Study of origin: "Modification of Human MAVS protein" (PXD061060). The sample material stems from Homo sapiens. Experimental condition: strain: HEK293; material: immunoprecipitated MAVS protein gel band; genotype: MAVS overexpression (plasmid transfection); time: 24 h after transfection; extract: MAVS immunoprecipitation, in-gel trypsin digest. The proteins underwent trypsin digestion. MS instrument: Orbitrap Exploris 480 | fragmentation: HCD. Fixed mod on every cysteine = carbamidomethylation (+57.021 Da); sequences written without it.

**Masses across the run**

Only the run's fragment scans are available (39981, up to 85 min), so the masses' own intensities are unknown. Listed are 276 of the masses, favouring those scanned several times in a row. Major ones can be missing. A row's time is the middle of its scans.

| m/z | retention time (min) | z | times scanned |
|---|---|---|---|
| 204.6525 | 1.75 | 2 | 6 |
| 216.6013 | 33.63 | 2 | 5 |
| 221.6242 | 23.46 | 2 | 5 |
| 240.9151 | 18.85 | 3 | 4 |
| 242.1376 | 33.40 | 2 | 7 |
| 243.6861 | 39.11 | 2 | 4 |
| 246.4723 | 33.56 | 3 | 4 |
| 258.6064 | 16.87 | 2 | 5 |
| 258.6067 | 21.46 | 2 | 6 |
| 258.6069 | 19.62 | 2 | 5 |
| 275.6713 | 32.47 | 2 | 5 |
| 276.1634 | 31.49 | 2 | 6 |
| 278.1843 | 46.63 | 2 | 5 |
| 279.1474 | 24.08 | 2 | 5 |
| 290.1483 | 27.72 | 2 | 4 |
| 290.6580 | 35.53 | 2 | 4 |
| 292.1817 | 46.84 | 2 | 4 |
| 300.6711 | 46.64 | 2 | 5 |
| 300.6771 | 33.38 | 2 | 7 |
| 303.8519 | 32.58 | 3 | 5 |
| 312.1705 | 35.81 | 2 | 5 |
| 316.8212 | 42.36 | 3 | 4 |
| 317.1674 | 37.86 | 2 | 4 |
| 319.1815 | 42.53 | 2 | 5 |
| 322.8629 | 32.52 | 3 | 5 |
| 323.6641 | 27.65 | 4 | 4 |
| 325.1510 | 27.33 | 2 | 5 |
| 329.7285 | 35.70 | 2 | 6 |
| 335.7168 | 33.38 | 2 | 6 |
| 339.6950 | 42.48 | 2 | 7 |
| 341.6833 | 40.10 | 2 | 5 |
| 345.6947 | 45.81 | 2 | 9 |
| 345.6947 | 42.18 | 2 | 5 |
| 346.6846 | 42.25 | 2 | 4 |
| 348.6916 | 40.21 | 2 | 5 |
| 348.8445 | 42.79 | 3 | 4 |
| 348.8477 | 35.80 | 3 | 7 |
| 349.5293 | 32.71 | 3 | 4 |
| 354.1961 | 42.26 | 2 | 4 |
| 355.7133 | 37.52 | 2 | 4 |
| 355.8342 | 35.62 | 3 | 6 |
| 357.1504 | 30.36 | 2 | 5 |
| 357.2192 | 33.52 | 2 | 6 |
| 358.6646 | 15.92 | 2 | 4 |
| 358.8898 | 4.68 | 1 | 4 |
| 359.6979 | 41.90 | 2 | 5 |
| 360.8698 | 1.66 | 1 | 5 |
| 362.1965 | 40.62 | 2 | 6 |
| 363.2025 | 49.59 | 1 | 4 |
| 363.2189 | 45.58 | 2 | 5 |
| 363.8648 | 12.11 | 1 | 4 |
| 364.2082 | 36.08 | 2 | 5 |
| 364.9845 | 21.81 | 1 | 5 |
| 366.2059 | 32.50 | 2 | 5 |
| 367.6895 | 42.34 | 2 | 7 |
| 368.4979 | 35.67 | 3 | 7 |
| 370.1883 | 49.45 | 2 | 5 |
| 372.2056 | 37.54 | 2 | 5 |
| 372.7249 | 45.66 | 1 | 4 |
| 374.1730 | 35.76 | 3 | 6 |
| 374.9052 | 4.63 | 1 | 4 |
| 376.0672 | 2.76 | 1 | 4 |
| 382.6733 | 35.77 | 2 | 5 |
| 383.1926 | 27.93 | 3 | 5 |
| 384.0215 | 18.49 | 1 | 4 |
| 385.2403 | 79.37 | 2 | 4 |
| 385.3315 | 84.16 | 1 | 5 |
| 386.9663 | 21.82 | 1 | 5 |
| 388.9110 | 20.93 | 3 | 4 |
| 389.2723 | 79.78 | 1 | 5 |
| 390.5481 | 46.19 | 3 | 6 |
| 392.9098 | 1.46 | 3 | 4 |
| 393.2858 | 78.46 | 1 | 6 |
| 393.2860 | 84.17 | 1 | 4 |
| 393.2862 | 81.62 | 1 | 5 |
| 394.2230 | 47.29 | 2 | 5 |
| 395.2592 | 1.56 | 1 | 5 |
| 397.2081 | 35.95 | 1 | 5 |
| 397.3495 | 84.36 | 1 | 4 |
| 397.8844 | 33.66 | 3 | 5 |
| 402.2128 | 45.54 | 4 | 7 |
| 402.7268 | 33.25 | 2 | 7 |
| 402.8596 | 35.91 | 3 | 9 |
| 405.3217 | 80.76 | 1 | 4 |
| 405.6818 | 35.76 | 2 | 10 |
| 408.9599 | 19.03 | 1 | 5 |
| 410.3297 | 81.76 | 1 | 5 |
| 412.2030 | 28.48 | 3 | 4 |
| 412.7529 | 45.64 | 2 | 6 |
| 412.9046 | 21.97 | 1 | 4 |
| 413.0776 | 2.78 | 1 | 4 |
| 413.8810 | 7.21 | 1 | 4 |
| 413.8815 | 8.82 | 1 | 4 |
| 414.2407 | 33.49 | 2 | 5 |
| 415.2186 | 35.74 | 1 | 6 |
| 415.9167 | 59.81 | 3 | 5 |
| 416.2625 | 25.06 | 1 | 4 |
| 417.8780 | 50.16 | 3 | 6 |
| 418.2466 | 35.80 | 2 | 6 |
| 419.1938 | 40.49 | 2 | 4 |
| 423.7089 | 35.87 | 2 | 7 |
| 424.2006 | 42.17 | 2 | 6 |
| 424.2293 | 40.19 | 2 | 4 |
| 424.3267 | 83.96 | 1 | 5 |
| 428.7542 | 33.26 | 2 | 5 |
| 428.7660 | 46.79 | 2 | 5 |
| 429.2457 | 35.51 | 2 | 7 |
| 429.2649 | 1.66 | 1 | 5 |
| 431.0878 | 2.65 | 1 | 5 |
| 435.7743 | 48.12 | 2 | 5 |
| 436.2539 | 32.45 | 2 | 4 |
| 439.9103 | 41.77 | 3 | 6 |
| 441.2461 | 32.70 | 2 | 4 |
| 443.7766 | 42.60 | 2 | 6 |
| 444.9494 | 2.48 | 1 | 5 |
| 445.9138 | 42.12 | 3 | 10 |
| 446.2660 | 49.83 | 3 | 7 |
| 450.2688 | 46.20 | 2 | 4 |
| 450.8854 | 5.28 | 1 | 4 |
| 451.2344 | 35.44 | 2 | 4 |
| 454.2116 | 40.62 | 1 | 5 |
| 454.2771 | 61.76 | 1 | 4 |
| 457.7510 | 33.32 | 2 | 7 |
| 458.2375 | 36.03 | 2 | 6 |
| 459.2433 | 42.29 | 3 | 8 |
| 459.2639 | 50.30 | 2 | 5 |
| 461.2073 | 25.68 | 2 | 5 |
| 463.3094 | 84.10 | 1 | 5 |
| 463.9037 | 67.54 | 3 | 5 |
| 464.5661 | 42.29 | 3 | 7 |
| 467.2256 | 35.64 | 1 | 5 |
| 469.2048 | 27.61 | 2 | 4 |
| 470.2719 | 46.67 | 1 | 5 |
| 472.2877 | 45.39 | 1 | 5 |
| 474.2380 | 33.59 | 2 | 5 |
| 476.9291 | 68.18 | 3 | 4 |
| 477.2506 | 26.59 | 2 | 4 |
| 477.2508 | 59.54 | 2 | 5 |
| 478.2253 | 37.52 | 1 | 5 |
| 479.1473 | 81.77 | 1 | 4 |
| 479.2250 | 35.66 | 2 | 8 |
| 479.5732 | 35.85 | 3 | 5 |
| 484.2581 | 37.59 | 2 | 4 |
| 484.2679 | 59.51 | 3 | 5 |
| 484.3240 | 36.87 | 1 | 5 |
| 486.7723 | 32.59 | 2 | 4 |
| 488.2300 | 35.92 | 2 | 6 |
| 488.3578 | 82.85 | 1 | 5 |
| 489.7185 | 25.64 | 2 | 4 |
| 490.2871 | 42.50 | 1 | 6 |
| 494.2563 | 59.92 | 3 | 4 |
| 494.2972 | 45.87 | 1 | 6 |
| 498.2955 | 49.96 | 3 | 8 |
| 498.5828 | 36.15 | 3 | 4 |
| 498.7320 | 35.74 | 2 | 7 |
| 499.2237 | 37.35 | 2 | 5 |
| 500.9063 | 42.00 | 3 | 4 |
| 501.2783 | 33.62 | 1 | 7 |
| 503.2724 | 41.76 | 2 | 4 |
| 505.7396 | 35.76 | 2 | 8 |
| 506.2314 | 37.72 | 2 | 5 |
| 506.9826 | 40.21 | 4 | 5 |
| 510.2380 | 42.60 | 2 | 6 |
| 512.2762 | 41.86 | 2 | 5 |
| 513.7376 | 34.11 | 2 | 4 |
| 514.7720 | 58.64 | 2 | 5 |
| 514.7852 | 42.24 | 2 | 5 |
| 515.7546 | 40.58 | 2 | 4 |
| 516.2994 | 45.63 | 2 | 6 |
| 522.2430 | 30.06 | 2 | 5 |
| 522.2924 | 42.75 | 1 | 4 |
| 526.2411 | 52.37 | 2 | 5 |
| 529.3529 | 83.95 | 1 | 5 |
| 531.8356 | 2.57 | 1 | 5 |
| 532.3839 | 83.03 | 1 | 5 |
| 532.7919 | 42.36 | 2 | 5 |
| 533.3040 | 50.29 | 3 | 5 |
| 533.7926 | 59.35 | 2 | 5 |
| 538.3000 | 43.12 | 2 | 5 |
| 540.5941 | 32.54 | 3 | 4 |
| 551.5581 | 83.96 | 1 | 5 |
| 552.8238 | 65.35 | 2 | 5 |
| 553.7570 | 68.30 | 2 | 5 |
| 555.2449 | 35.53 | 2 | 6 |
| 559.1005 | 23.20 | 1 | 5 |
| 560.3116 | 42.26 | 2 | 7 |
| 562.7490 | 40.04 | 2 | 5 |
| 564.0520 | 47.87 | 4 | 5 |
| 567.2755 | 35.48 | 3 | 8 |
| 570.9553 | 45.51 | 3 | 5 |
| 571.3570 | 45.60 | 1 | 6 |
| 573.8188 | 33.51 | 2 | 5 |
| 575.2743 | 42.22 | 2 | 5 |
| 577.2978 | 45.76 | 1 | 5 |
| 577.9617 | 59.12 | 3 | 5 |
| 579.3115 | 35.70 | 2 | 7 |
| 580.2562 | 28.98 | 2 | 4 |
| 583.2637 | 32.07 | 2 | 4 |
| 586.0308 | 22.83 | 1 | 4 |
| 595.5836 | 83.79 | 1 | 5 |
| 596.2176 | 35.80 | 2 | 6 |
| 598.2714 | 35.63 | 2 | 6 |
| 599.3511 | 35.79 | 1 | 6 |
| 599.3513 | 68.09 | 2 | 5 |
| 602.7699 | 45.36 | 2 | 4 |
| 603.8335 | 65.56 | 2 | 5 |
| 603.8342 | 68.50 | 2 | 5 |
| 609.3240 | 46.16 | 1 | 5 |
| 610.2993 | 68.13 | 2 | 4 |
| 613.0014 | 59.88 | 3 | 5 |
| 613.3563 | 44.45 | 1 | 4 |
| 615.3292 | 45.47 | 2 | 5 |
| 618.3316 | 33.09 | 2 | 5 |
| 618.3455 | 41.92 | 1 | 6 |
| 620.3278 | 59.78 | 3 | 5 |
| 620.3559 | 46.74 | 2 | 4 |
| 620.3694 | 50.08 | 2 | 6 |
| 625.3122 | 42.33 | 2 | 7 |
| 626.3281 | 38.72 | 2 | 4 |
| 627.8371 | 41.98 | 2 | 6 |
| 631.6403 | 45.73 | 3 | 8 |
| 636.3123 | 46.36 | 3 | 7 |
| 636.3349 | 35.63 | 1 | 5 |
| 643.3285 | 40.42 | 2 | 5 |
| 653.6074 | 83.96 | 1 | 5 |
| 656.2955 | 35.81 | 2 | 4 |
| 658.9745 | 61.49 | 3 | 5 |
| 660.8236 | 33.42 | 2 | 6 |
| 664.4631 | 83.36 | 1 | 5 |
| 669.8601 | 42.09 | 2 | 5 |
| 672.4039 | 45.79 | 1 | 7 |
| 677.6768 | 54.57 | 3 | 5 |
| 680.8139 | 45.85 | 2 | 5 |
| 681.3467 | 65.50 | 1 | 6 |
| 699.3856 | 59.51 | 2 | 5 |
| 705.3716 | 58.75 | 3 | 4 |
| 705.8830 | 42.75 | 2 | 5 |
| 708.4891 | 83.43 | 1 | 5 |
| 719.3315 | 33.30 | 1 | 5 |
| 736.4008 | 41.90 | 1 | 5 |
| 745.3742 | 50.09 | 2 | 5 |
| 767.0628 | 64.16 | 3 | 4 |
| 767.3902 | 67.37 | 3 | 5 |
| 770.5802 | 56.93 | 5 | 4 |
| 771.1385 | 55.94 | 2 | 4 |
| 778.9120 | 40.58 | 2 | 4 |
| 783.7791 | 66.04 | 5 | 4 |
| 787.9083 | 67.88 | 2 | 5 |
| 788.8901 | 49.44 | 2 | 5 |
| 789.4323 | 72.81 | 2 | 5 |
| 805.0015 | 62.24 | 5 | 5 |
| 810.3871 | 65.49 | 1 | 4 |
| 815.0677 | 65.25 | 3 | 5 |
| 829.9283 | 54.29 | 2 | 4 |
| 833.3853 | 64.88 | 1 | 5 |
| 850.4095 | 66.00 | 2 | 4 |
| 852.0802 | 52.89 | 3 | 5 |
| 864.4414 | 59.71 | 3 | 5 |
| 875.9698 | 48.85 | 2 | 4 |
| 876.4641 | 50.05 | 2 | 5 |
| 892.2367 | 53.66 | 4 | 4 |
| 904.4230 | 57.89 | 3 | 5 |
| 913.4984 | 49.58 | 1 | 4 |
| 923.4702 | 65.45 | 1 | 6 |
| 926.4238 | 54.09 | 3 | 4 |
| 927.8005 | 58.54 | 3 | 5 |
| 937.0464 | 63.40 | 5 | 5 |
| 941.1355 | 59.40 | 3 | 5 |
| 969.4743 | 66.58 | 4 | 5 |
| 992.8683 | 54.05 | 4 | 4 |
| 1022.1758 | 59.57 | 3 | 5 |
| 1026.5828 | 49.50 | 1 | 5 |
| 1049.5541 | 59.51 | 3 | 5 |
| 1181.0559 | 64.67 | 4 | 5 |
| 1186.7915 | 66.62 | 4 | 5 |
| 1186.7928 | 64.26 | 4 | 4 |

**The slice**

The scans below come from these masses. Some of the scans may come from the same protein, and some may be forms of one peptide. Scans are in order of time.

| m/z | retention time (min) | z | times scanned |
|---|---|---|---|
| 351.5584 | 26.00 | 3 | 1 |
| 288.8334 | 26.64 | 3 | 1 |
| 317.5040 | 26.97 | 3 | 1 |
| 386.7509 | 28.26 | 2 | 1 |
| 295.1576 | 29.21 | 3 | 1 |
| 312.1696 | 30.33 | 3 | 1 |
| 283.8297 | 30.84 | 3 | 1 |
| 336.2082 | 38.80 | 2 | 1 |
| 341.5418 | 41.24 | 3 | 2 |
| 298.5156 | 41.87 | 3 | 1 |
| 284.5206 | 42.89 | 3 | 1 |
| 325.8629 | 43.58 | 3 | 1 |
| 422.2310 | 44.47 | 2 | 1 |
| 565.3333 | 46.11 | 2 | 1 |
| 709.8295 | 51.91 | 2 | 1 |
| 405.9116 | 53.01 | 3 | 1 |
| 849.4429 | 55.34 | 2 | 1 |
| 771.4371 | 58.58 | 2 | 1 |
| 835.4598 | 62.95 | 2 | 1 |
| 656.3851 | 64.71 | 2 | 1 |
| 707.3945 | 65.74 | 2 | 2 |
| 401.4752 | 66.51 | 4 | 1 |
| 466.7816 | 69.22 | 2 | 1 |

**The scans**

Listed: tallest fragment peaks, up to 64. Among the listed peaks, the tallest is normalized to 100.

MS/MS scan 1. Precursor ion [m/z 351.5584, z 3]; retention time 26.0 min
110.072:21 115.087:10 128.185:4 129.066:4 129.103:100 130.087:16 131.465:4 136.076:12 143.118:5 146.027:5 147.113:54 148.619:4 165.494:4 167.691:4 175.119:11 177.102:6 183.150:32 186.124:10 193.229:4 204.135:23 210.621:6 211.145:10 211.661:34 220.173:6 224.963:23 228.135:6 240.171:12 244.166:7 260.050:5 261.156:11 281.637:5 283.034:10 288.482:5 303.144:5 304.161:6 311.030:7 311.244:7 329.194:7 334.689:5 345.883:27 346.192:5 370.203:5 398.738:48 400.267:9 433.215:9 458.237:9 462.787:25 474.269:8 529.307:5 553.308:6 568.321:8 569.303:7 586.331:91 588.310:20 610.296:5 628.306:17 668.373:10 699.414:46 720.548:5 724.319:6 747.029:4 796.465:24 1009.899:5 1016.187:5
Peak assignments:
mz,ion
147.113,y1+ +K
244.166,y2+ +P
400.267,y3+ +R
529.307,y4+ +E
586.331,y5+ +G
699.414,y6+ +L
796.465,y7+ +P
398.738,y7++
462.787,y8++ +K
129.103,b2++ +KK
130.087,y1-NH3+
568.321,y5-H2O+
569.303,y5-NH3+
240.171,b2-NH3+
345.883,parent-NH3+++
183.150,internal-PL-CO
211.145,internal-PL
553.308,internal-PLGER
First choice: KKPLGERPK - 99%
Protein: La-related protein 7 (LARP7, Q4G0J3)

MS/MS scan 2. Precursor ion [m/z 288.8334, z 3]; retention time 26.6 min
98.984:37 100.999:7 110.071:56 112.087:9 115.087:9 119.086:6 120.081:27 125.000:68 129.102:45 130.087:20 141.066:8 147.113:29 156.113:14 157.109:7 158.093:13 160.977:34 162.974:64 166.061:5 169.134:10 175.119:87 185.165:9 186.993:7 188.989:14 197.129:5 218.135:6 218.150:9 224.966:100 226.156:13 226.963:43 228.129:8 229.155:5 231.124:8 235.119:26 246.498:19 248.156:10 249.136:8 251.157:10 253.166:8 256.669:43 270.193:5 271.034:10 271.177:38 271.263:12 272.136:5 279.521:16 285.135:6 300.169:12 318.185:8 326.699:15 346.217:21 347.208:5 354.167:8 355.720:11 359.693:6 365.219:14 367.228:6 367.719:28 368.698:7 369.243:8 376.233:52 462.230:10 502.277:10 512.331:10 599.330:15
Peak assignments:
mz,ion
147.113,y1+ +K
218.150,y2+ +A
365.219,y3+ +F
502.277,y4+ +H
599.330,y5+ +P
300.169,y5++
368.698,y6++ +H
359.693,b6++
129.102,y1-H2O+
130.087,y1-NH3+
347.208,y3-H2O+
249.136,b2-NH3+
110.071,imm(H)
120.081,imm(F)
First choice: KHPHFAK - 99%
Protein: Hexokinase-2 (HK2, P52789)

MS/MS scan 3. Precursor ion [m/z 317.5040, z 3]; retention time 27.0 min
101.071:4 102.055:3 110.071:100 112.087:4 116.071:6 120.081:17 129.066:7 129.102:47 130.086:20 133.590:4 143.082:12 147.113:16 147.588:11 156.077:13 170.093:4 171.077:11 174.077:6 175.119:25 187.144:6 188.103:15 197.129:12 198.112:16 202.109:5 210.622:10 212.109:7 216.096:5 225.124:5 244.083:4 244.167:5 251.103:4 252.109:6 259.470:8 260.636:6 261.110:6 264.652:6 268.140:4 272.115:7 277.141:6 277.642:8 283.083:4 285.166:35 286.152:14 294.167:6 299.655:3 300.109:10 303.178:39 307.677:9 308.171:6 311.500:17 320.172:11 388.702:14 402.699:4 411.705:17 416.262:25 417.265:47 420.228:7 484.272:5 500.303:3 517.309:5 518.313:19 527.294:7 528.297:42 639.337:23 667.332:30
Peak assignments:
mz,ion
147.113,y1+ +K
528.297,y4+ +PFH
264.652,y4++
294.167,b2+ +HR
147.588,b2++
212.109,b3++ +E
260.636,b4++ +P
667.332,b5+ +F
402.699,b6++ +H
129.102,y1-H2O+
130.086,y1-NH3+
277.141,b2-NH3+
639.337,a5+
311.500,parent-H2O+++
102.055,imm(E)
110.071,imm(H)
112.087,imm(R-NH3)
120.081,imm(F)
First choice: HREPFHK - 95%
Protein: Leucine--tRNA ligase, mitochondrial (LARS2, Q15031)

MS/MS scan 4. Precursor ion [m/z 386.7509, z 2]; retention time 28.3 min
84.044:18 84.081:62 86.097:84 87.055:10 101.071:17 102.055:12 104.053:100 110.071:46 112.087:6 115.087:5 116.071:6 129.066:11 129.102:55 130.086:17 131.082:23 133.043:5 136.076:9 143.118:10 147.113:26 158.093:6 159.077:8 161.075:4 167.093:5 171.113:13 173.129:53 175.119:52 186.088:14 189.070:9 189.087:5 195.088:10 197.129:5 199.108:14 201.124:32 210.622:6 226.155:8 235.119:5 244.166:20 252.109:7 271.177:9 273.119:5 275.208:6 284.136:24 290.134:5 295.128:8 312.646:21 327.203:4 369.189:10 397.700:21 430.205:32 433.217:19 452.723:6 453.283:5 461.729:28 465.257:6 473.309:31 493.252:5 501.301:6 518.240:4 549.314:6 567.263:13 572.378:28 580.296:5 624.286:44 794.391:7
Peak assignments:
mz,ion
147.113,y1+ +K
275.208,y2+ +K
473.309,y4+ +PT
572.378,y5+ +V
201.124,b2+ +TV
129.102,y1-H2O+
130.086,y1-NH3+
173.129,a2+
84.081,imm(K-NH3)
First choice: TVVPTKK - 90%
Protein: Endoplasmic reticulum chaperone BiP (HSPA5, P11021)

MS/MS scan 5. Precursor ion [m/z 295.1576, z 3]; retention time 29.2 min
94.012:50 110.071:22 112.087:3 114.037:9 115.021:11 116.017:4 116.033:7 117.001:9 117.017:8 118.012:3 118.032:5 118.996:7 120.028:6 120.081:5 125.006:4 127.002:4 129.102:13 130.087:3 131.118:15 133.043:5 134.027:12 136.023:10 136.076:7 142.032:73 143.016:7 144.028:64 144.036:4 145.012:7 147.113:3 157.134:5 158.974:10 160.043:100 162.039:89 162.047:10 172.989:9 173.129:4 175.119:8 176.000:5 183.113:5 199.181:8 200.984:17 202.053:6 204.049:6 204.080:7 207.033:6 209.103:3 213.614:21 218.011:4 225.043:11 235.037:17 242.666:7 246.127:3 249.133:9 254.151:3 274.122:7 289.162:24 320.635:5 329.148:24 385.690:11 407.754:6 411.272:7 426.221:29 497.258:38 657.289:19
Peak assignments:
mz,ion
175.119,y1+ +R
289.162,y3+ +GG
426.221,y4+ +H
213.614,y4++
497.258,y5+ +A
249.133,y5++
657.289,y6+ +C
329.148,y6++
385.690,y7++ +L
320.635,y6-NH3++
199.181,a2+
110.071,imm(H)
112.087,imm(R-NH3)
133.043,imm(C(cam))
First choice: ILCAHGGR - 99%
Protein: Zinc finger CCCH-type antiviral protein 1 (ZC3HAV1, Q7Z2W4)

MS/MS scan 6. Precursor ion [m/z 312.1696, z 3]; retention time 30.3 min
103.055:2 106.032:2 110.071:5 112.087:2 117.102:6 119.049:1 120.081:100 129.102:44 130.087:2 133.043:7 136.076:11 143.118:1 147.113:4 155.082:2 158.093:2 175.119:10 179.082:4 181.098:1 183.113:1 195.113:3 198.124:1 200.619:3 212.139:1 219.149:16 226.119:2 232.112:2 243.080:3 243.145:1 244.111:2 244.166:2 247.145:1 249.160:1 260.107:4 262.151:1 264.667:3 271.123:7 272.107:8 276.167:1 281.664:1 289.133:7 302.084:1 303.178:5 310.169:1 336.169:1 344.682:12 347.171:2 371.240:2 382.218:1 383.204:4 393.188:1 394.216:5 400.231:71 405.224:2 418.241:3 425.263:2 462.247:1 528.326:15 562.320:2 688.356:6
Peak assignments:
mz,ion
175.119,y1+ +R
303.178,y3+ +GA
400.231,y4+ +P
200.619,y4++
528.326,y5+ +K
264.667,y5++
688.356,y6+ +C
344.682,y6++
394.216,y7++ +V
247.145,b2+ +FV
158.093,y1-NH3+
382.218,y4-H2O+
383.204,y4-NH3+
336.169,b6-H2O++
219.149,a2+
155.082,internal-PG
226.119,internal-PGA
232.112,internal-VC-CO
260.107,internal-VC
289.133,internal-CK
112.087,imm(R-NH3)
120.081,imm(F)
133.043,imm(C(cam))
First choice: FVCKPGAR - 99%
Protein: Exocyst complex component 4 (EXOC4, Q96A65)

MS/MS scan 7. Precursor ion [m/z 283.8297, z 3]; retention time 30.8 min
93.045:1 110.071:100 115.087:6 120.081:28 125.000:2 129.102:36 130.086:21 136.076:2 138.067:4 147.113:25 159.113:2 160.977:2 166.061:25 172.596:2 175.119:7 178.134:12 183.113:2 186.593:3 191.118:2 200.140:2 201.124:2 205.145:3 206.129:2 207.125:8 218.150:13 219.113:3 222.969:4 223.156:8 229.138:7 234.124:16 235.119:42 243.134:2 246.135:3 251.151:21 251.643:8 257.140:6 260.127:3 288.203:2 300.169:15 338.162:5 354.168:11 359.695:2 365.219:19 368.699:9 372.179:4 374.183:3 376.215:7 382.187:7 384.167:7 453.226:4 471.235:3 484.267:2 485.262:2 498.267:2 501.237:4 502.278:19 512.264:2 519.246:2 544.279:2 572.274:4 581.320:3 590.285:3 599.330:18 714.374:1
Peak assignments:
mz,ion
147.113,y1+ +K
218.150,y2+ +A
365.219,y3+ +F
183.113,y3++
502.278,y4+ +H
251.643,y4++
599.330,y5+ +P
300.169,y5++
368.699,y6++ +H
246.135,y6+++
251.151,b2+ +LH
485.262,b4+ +PH
243.134,b4++
129.102,y1-H2O+
130.086,y1-NH3+
200.140,y2-H2O+
201.124,y2-NH3+
484.267,y4-H2O+
223.156,a2+
191.118,internal-FA-CO
207.125,internal-HP-CO
219.113,internal-FA
235.119,internal-HP
372.179,internal-HPH
382.187,internal-PHF
453.226,internal-PHFA
519.246,internal-HPHF
110.071,imm(H)
120.081,imm(F)
First choice: LHPHFAK - 99%
Protein: Hexokinase-2 (HK2, P52789)

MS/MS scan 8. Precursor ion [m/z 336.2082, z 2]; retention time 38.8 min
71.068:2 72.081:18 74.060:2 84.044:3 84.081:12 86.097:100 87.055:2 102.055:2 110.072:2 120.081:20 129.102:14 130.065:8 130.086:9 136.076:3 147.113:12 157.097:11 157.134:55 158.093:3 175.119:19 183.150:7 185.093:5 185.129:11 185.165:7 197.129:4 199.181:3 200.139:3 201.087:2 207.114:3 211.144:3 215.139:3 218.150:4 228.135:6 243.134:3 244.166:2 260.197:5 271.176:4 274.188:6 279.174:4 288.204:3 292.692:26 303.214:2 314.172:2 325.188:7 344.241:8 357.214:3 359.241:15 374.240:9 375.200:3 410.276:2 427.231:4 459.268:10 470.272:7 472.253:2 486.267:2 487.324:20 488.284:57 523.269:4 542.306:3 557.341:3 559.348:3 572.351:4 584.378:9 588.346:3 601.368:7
Peak assignments:
mz,ion
147.113,y1+ +K
260.197,y2+ +I
374.240,y4+ +GG
487.324,y5+ +L
244.166,y5++
584.378,y6+ +P
292.692,y6++
185.093,b2+ +SP
129.102,y1-H2O+
130.086,y1-NH3+
357.214,y4-NH3+
157.097,a2+
228.135,internal-LGG
325.188,internal-PLGG
84.081,imm(K-NH3)
86.097,imm(L/I)
First choice: SPLGGIK - 95%
Protein: 5'-3' exoribonuclease 2 (XRN2, Q9H0D6)

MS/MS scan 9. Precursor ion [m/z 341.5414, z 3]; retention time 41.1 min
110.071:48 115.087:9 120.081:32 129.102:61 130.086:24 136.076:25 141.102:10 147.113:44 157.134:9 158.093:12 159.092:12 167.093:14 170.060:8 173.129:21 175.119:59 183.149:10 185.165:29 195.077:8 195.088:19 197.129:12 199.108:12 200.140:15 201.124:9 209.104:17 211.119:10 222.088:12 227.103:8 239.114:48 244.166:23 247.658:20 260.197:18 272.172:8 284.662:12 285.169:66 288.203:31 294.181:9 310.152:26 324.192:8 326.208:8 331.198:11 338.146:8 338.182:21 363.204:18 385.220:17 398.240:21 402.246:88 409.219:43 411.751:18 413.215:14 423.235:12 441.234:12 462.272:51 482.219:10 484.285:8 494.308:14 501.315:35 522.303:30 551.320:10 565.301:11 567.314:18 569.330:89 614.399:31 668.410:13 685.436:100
Peak assignments:
mz,ion
175.119,y1+ +R
288.203,y2+ +I
402.246,y3+ +N
501.315,y4+ +V
614.399,y5+ +L
685.436,y6+ +A
411.751,y7++ +H
462.272,y8++ +T
201.124,b2+ +VT
338.182,b3+ +H
409.219,b4+ +A
522.303,b5+ +L
158.093,y1-NH3+
385.220,y3-NH3+
484.285,y4-NH3+
668.410,y6-NH3+
173.129,a2+
494.308,a5+
209.104,internal-HA
211.119,internal-TH-CO
239.114,internal-TH
310.152,internal-THA
398.240,internal-ALVN
423.235,internal-THAL
110.071,imm(H)
First choice: VTHALVNIR - 99%
Protein: Armadillo-like helical domain-containing protein 3 (ARMH3, Q5T2E6)

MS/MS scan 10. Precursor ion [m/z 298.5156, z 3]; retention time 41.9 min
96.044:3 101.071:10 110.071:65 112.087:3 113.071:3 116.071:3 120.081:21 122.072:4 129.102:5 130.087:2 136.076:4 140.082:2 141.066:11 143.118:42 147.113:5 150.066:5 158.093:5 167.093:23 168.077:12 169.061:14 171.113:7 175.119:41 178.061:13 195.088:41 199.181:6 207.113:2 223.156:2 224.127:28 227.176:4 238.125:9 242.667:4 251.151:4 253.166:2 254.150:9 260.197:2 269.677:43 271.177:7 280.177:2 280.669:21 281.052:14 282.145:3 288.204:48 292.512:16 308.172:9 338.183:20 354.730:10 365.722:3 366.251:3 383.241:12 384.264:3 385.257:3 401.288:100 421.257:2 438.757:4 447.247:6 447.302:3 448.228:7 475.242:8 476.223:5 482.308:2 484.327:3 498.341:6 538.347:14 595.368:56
Peak assignments:
mz,ion
175.119,y1+ +R
288.204,y2+ +L
401.288,y3+ +L
538.347,y4+ +H
269.677,y4++
595.368,y5+ +G
354.730,y6++ +I
383.241,y7++ +G
384.264,y3-NH3+
168.077,b2-H2O+
169.061,b2-NH3+
282.145,b3-NH3+
338.183,b4-H2O+
475.242,b5-H2O+
476.223,b5-NH3+
238.125,b5-H2O++
101.071,a1+
158.093,a2+
271.177,a3+
292.512,parent-H2O+++
143.118,internal-GI-CO
167.093,internal-GH-CO
171.113,internal-GI
195.088,internal-GH
199.181,internal-LL-CO
223.156,internal-HL-CO
227.176,internal-LL
251.151,internal-HL
308.172,internal-IGH
421.257,internal-IGHL
110.071,imm(H)
112.087,imm(R-NH3)
First choice: QGIGHLLR - 99%
Protein: Spartin (SPART, Q8N0X7)

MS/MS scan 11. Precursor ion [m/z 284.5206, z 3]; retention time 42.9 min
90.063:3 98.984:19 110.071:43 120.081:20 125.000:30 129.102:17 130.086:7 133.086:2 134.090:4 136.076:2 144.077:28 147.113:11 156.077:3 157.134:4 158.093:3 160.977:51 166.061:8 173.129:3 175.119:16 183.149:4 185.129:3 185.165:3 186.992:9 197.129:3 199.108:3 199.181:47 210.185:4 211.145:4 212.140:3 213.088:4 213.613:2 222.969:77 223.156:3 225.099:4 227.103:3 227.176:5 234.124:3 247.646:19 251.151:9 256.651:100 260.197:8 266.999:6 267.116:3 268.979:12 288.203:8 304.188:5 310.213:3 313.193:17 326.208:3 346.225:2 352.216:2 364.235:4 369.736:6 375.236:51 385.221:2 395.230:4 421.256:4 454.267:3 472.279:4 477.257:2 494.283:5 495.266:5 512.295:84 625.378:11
Peak assignments:
mz,ion
175.119,y1+ +R
288.203,y2+ +L
375.236,y3+ +S
512.295,y4+ +H
256.651,y4++
625.378,y5+ +I
313.193,y5++
369.736,y6++ +L
227.176,b2+ +IL
158.093,y1-NH3+
494.283,y4-H2O+
495.266,y4-NH3+
247.646,y4-H2O++
304.188,y5-H2O++
199.181,a2+
223.156,internal-IH-CO
225.099,internal-HS
251.151,internal-IH
364.235,internal-LIH
110.071,imm(H)
First choice: ILIHSLR - 25%; else LLIHSLR - 25%; else LLLHSLR - 25%; else ILLHSLR - 25%
Protein: Interferon-inducible GTPase 5 (IRGC, Q6NXR0) (or a close relative)

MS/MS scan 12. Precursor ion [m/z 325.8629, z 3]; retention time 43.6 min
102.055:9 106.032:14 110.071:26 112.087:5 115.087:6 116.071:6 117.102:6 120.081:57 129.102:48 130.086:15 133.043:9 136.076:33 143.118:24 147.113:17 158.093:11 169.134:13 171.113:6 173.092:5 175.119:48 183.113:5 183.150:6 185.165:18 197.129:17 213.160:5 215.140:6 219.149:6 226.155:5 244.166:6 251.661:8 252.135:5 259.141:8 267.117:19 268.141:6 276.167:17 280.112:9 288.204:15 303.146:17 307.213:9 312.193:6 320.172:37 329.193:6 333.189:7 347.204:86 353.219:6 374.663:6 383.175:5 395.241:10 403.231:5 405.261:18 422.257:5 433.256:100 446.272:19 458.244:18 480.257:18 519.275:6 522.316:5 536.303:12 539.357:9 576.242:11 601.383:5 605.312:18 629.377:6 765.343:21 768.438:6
Peak assignments:
mz,ion
175.119,y1+ +R
276.167,y2+ +T
347.204,y3+ +A
446.272,y4+ +V
320.172,b2+ +YR
433.256,b3+ +L
629.377,b5+ +PV
158.093,y1-NH3+
259.141,y2-NH3+
329.193,y3-H2O+
303.146,b2-NH3+
405.261,a3+
601.383,a5+
143.118,internal-VA-CO
169.134,internal-PV-CO
171.113,internal-VA
173.092,internal-AT
197.129,internal-PV
112.087,imm(R-NH3)
136.076,imm(Y)
First choice: YRLPVATR - 99%
Protein: TRPM8 channel-associated factor 1 (TCAF1, Q9Y4C2)

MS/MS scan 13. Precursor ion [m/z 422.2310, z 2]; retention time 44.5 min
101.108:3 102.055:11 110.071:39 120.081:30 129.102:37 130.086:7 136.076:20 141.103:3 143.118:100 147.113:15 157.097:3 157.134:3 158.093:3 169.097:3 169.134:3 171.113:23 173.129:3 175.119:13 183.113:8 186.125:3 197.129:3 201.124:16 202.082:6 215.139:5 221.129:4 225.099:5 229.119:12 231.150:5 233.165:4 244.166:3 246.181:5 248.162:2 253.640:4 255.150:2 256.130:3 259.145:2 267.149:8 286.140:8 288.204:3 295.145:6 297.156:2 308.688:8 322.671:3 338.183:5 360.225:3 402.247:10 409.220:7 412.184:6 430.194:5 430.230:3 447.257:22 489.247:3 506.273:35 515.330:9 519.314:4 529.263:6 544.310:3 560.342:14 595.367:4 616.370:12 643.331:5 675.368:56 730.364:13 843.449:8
Peak assignments:
mz,ion
175.119,y1+ +R
409.220,y3+ +AY
643.331,y5+ +HP
730.364,y6+ +S
201.124,b2+ +LS
338.183,b3+ +H
506.273,b5+ +PA
253.640,b5++
158.093,y1-NH3+
489.247,y4-NH3+
183.113,b2-H2O+
173.129,a2+
843.449,parent+
110.071,imm(H)
136.076,imm(Y)
First choice: LSHPAYR - 90%
Protein: Dynamin-2 (DNM2, P50570) (or a close relative)

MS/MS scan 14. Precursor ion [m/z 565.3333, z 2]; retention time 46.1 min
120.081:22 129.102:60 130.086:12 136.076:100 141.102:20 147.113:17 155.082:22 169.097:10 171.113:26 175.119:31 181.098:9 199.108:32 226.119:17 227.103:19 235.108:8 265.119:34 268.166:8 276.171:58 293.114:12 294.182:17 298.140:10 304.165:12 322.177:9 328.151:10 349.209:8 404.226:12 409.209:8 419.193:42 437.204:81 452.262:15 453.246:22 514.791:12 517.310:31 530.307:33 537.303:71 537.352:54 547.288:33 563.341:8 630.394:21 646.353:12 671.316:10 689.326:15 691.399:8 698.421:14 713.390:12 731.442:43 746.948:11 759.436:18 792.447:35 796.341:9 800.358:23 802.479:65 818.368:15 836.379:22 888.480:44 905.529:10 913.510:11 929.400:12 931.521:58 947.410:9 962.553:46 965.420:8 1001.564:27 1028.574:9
Peak assignments:
mz,ion
175.119,y1+ +R
517.310,y5+
646.353,y6+ +E
759.436,y7+ +L
888.480,y8+ +E
1001.564,y9+ +L
First choice: KLELEAAVTR - 90%
Protein: HAUS augmin-like complex subunit 5 (HAUS5, O94927)
Likely interfering peptide: APGLTQTLTTK/2 at m/z 565.82, with y1+ 147.113, b2+ 169.097, b3+ 226.119, y3+ 349.209, y5+ 563.341, y6+ 691.399, y7+ 792.447, y8+ 905.529, y9+ 962.553

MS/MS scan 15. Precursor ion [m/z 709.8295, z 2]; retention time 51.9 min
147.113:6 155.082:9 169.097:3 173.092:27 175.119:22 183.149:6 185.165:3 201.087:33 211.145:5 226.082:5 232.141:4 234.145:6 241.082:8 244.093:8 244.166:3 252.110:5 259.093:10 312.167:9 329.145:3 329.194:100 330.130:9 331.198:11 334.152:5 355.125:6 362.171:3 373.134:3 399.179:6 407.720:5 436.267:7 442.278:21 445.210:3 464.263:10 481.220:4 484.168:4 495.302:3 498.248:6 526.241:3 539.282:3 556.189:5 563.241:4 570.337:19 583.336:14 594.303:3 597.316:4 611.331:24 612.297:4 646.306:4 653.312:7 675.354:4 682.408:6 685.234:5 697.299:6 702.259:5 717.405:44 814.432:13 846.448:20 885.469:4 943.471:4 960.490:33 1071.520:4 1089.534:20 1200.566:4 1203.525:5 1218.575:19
Peak assignments:
mz,ion
175.119,y1+ +R
232.141,y2+ +G
329.194,y3+ +P
442.278,y4+ +I
570.337,y5+ +Q
717.405,y6+ +F
846.448,y7+ +E
960.490,y8+ +N
1089.534,y9+ +E
1218.575,y10+ +E
201.087,b2+ +AE
330.130,b3+ +E
702.259,b6+ +ENE
312.167,y3-NH3+
943.471,y8-NH3+
1071.520,y9-H2O+
1200.566,y10-H2O+
556.189,b5-NH3+
685.234,b6-NH3+
173.092,a2+
155.082,internal-PG
183.149,internal-IP-CO
211.145,internal-IP
226.082,internal-EN-H2O
241.082,internal-EE-H2O
244.093,internal-EN
259.093,internal-EE
355.125,internal-EEN-H2O
373.134,internal-EEN
First choice: AEEENEFQIPGR - 99%
Protein: Spartin (SPART, Q8N0X7)

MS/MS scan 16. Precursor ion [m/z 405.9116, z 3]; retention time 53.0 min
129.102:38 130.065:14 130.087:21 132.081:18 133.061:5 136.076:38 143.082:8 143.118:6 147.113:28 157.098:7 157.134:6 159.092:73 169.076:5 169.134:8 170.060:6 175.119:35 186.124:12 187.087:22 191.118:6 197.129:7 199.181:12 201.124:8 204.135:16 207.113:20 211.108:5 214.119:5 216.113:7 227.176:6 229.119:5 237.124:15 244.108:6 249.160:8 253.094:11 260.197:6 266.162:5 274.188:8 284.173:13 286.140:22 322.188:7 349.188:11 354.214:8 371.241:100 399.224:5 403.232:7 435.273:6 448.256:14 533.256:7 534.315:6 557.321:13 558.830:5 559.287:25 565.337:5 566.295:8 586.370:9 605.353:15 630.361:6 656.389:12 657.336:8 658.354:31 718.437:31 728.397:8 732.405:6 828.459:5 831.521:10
Peak assignments:
mz,ion
147.113,y1+ +K
284.173,y2+ +H
534.315,y4+ +HL
605.353,y5+ +A
718.437,y6+ +L
831.521,y7+ +I
558.830,y10++ +GDL
157.098,b2+ +VG
130.087,y1-NH3+
266.162,y2-H2O+
129.102,a2+
First choice: VGDLILAHLHK - 99%
Protein: mRNA export factor GLE1 (GLE1, Q53GS7)

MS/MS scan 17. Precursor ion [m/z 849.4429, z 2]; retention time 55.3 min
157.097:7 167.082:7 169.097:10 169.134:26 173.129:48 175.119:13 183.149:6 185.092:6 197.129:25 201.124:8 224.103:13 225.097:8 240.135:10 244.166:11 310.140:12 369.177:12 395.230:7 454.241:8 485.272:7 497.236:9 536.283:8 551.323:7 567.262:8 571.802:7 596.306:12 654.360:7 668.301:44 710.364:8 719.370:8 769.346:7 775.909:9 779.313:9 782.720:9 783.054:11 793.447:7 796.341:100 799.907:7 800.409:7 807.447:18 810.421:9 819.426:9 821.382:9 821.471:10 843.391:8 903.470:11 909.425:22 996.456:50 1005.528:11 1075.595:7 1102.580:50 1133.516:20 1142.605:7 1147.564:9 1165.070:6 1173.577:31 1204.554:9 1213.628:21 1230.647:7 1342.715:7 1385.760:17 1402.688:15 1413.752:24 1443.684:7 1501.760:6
Peak assignments:
mz,ion
551.323,y4+
793.447,y6+ +IE
1005.528,y8+ +PD
1102.580,y9+ +P
1230.647,y10+ +Q
1402.688,y12+ +GD
1501.760,y13+ +V
799.907,y14++ +P
197.129,b2+ +VP
596.306,b6+
1147.564,b11+
169.134,a2+
310.140,internal-PPD
369.177,internal-PVGD
497.236,internal-PVGDQ
800.409,y14++ iso1
First choice: VPVGDQPPDIEYQIK - 99%
Protein: Dynamin-2 (DNM2, P50570)

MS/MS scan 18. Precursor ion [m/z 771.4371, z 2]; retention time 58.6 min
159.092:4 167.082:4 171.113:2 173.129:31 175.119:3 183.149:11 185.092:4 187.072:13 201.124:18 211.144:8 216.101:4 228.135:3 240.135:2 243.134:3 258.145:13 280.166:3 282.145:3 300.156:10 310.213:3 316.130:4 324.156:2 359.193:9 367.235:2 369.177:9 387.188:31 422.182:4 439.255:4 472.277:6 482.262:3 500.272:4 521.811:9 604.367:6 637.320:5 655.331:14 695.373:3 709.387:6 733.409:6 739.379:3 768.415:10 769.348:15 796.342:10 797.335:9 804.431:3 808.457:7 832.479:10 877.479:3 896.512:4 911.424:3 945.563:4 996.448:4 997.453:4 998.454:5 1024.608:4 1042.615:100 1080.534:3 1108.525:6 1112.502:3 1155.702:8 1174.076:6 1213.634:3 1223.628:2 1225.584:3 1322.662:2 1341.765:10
Peak assignments:
mz,ion
604.367,y5+
733.409,y6+ +E
832.479,y7+ +V
945.563,y8+ +I
1042.615,y9+ +P
521.811,y9++
1155.702,y10+ +I
1341.765,y12+ +GE
201.124,b2+ +SL
258.145,b3+ +G
387.188,b4+ +E
500.272,b5+ +I
1024.608,y9-H2O+
240.135,b3-H2O+
369.177,b4-H2O+
482.262,b5-H2O+
173.129,a2+
359.193,a4+
472.277,a5+
171.113,internal-LG
183.149,internal-IP-CO
187.072,internal-GE
211.144,internal-IP
243.134,internal-EI
282.145,internal-LGE-H2O
300.156,internal-LGE
310.213,internal-PIV
439.255,internal-PIVE
655.331,internal-PIVESE
First choice: SLGEIPIVESEIKK - 90%
Protein: Coatomer subunit beta (COPB1, P53618)

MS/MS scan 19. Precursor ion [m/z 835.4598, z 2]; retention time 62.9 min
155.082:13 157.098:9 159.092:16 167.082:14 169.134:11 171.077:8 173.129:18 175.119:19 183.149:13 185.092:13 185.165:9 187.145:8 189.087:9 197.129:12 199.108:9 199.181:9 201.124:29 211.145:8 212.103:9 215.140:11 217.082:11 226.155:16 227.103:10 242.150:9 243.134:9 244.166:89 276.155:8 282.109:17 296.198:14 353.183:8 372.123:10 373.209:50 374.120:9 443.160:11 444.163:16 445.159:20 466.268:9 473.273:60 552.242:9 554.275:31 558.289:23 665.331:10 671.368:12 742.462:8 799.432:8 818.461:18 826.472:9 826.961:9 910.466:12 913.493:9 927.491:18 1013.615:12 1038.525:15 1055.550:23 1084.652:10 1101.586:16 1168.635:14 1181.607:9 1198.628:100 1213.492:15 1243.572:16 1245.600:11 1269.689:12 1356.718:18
Peak assignments:
mz,ion
276.155,y2+ +EK
373.209,y3+ +P
558.289,y5+ +GQ
671.368,y6+ +L
799.432,y7+ +Q
927.491,y8+ +Q
1055.550,y9+ +Q
1168.635,y10+ +L
1269.689,y11+ +T
1356.718,y12+ +S
201.124,b2+ +IS
910.466,y8-NH3+
1038.525,y9-NH3+
296.198,b3-H2O+
173.129,a2+
First choice: ISLSTLQQQLGQPEK - 99%
Protein: General transcription factor 3C polypeptide 3 (GTF3C3, Q9Y5Q9)

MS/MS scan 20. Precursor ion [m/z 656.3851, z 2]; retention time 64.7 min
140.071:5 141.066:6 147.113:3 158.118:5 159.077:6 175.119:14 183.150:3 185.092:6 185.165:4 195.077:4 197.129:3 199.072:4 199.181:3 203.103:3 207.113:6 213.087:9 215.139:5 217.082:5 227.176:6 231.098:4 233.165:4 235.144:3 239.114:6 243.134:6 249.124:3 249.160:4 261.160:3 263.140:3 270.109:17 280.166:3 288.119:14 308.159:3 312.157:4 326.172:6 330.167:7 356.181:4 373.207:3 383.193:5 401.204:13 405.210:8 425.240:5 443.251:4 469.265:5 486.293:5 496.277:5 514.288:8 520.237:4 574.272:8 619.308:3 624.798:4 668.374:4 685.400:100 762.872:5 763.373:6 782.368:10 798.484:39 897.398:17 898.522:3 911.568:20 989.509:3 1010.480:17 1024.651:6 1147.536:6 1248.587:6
Peak assignments:
mz,ion
175.119,y1+ +R
685.400,y7+
798.484,y8+ +L
911.568,y9+ +L
1024.651,y10+ +L
159.077,b2+ +AS
288.119,b3+ +E
401.204,b4+ +L
514.288,b5+ +L
668.374,y7-NH3+
141.066,b2-H2O+
270.109,b3-H2O+
383.193,b4-H2O+
496.277,b5-H2O+
373.207,a4+
486.293,a5+
199.072,internal-SE-H2O
199.181,internal-LL-CO
215.139,internal-EL-CO
217.082,internal-SE
227.176,internal-LL
243.134,internal-EL
312.157,internal-SEL-H2O
330.167,internal-SEL
First choice: ASELLLPAAASLR - 99%
Protein: HAUS augmin-like complex subunit 5 (HAUS5, O94927)
Likely interfering peptide: ETLVYLTHLDYVDTER/3 at m/z 656.33, with b2+ 231.098, y3+ 405.210, b4+ 443.251, y4+ 520.237, y5+ 619.308, y6+ 782.368, y7+ 897.398, y8+ 1010.480, y9+ 1147.536, y10+ 1248.587

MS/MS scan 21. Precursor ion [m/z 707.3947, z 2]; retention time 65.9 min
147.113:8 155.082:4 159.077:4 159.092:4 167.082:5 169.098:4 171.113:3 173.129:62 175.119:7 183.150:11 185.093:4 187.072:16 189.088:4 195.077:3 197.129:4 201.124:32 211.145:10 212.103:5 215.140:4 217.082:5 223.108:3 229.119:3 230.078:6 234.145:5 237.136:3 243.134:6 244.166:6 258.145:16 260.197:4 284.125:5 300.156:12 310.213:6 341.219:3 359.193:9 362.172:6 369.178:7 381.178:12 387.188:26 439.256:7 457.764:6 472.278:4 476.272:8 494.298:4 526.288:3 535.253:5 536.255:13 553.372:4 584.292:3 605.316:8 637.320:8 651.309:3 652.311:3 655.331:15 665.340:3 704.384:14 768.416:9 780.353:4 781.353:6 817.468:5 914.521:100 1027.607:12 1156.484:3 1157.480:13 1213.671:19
Relative to scan 18, this peptide measures about 128.08 Da lighter. Shared peaks include that scan's b2+, b3+ and b4+. Moved by the same mass: that scan's y5+ to 476.272 (y4+ here), y6+ to 605.316 (y5+ here), y7+ to 704.384 (y6+ here), y8+ to 817.468 (y7+ here), y9+ to 914.521 (y8+ here).
Peak assignments:
mz,ion
147.113,y1+ +K
260.197,y2+ +I
476.272,y4+ +SE
605.316,y5+ +E
704.384,y6+ +V
817.468,y7+ +I
914.521,y8+ +P
457.764,y8++
1027.607,y9+ +I
1213.671,y11+ +GE
201.124,b2+ +SL
258.145,b3+ +G
387.188,b4+ +E
369.178,b4-H2O+
173.129,a2+
359.193,a4+
159.077,internal-GE-CO
171.113,internal-LG
183.150,internal-IP-CO
187.072,internal-GE
189.088,internal-ES-CO
211.145,internal-IP
215.140,internal-EI-CO
217.082,internal-ES
229.119,internal-VE
243.134,internal-EI
300.156,internal-LGE
310.213,internal-PIV
439.256,internal-PIVE
526.288,internal-PIVES
655.331,internal-PIVESE
First choice: SLGEIPIVESEIK - 99%
Protein: Coatomer subunit beta (COPB1, P53618)

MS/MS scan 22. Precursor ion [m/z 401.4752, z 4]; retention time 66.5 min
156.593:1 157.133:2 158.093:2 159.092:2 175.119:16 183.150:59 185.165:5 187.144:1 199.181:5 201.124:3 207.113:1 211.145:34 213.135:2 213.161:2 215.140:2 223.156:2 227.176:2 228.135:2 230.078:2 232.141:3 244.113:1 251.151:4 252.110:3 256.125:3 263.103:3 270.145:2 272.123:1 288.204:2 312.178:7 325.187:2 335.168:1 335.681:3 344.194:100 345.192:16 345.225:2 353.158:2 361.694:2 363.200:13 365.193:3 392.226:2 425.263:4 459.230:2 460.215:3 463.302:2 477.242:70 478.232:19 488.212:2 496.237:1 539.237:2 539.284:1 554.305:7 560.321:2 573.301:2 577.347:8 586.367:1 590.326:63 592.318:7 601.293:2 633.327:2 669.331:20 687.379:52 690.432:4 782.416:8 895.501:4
Peak assignments:
mz,ion
175.119,y1+ +R
312.178,y2+ +H
156.593,y2++
425.263,y3+ +L
213.135,y3++
554.305,y4+ +E
669.331,y5+ +D
335.168,y5++
782.416,y6+ +I
895.501,y7+ +L
496.237,b4+
158.093,y1-NH3+
First choice: MNLHLVLIDELHR - 99%
Protein: Exocyst complex component 4 (EXOC4, Q96A65)

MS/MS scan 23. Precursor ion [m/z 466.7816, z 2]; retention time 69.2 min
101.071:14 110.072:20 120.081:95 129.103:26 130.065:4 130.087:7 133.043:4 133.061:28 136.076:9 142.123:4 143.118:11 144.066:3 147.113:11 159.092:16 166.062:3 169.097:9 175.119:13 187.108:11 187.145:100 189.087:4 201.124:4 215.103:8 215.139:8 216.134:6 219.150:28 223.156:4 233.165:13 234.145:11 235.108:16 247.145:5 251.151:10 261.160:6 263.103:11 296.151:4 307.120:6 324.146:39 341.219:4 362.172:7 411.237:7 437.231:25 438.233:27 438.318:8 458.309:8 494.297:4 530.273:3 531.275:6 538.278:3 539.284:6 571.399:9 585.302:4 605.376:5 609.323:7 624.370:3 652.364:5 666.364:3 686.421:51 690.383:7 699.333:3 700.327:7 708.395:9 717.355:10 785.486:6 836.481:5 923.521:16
Peak assignments:
mz,ion
175.119,y1+ +R
458.309,y4+ +LGL
571.399,y5+ +I
686.421,y6+ +D
785.486,y7+ +V
247.145,b2+ +FV
362.172,b3+ +D
219.150,a2+
120.081,imm(F)
First choice: FVDILGLR - 75%
Protein: Beta-catenin-like protein 1 (CTNNBL1, Q8WYA6), if the peptide is right

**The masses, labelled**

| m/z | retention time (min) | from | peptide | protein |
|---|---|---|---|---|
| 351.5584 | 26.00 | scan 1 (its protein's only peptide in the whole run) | KKPLGERPK | LARP7 (rests on one peptide) |
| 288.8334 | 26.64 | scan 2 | KHPHFAK | HK2 |
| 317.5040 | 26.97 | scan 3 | HREPFHK | LARS2 |
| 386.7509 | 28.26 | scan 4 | TVVPTKK | HSPA5 |
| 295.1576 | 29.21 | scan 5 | ILCAHGGR | ZC3HAV1 |
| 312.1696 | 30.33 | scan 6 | FVCKPGAR | EXOC4 |
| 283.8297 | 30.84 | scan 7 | LHPHFAK | HK2 |
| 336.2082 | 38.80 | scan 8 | SPLGGIK | XRN2 |
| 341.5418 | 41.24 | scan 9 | VTHALVNIR | ARMH3 |
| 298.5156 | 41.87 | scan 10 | QGIGHLLR | SPART |
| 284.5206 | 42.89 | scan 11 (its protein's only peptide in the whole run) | ILIHSLR (I or L uncertain) | IRGC (or a close relative) (rests on one peptide) |
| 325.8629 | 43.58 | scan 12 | YRLPVATR | TCAF1 |
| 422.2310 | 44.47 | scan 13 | LSHPAYR | DNM2 (or a close relative) |
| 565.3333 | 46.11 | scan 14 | KLELEAAVTR | HAUS5 |
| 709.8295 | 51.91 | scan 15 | AEEENEFQIPGR | SPART |
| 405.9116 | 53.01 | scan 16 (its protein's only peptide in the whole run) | VGDLILAHLHK | GLE1 (rests on one peptide) |
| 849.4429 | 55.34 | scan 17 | VPVGDQPPDIEYQIK | DNM2 |
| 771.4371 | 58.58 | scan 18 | SLGEIPIVESEIKK | COPB1 |
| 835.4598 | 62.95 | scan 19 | ISLSTLQQQLGQPEK | GTF3C3 |
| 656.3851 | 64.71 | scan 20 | ASELLLPAAASLR | HAUS5 |
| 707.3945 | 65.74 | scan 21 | SLGEIPIVESEIK | COPB1 |
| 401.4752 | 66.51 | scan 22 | MNLHLVLIDELHR | EXOC4 |
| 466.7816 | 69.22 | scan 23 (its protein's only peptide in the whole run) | FVDILGLR (uncertain) | CTNNBL1, if the peptide is right (rests on one peptide) |

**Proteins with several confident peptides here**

- Scans 2 and 7: 2 peptides of Hexokinase-2 (HK2, P52789). These scans cover residues 419-425 and 867-873 of its 917 residues.
- Scans 6 and 22: 2 peptides of Exocyst complex component 4 (EXOC4, Q96A65). These scans cover residues 186-198 and 487-494 of its 974 residues.
- Scans 10 and 15: 2 peptides of Spartin (SPART, Q8N0X7). These scans cover residues 48-55 and 342-353 of its 666 residues.
- Scans 13 and 17: 2 peptides of Dynamin-2 (DNM2, P50570). These scans cover residues 143-157 and 260-266 of its 870 residues. 1 of the peptides could also come from a close relative.
- Scans 14 and 20: 2 peptides of HAUS augmin-like complex subunit 5 (HAUS5, O94927). These scans cover residues 77-86 and 507-519 of its 633 residues.
- Scans 18 and 21: 2 peptides of Coatomer subunit beta (COPB1, P53618). These scans cover residues 482-495 of its 953 residues.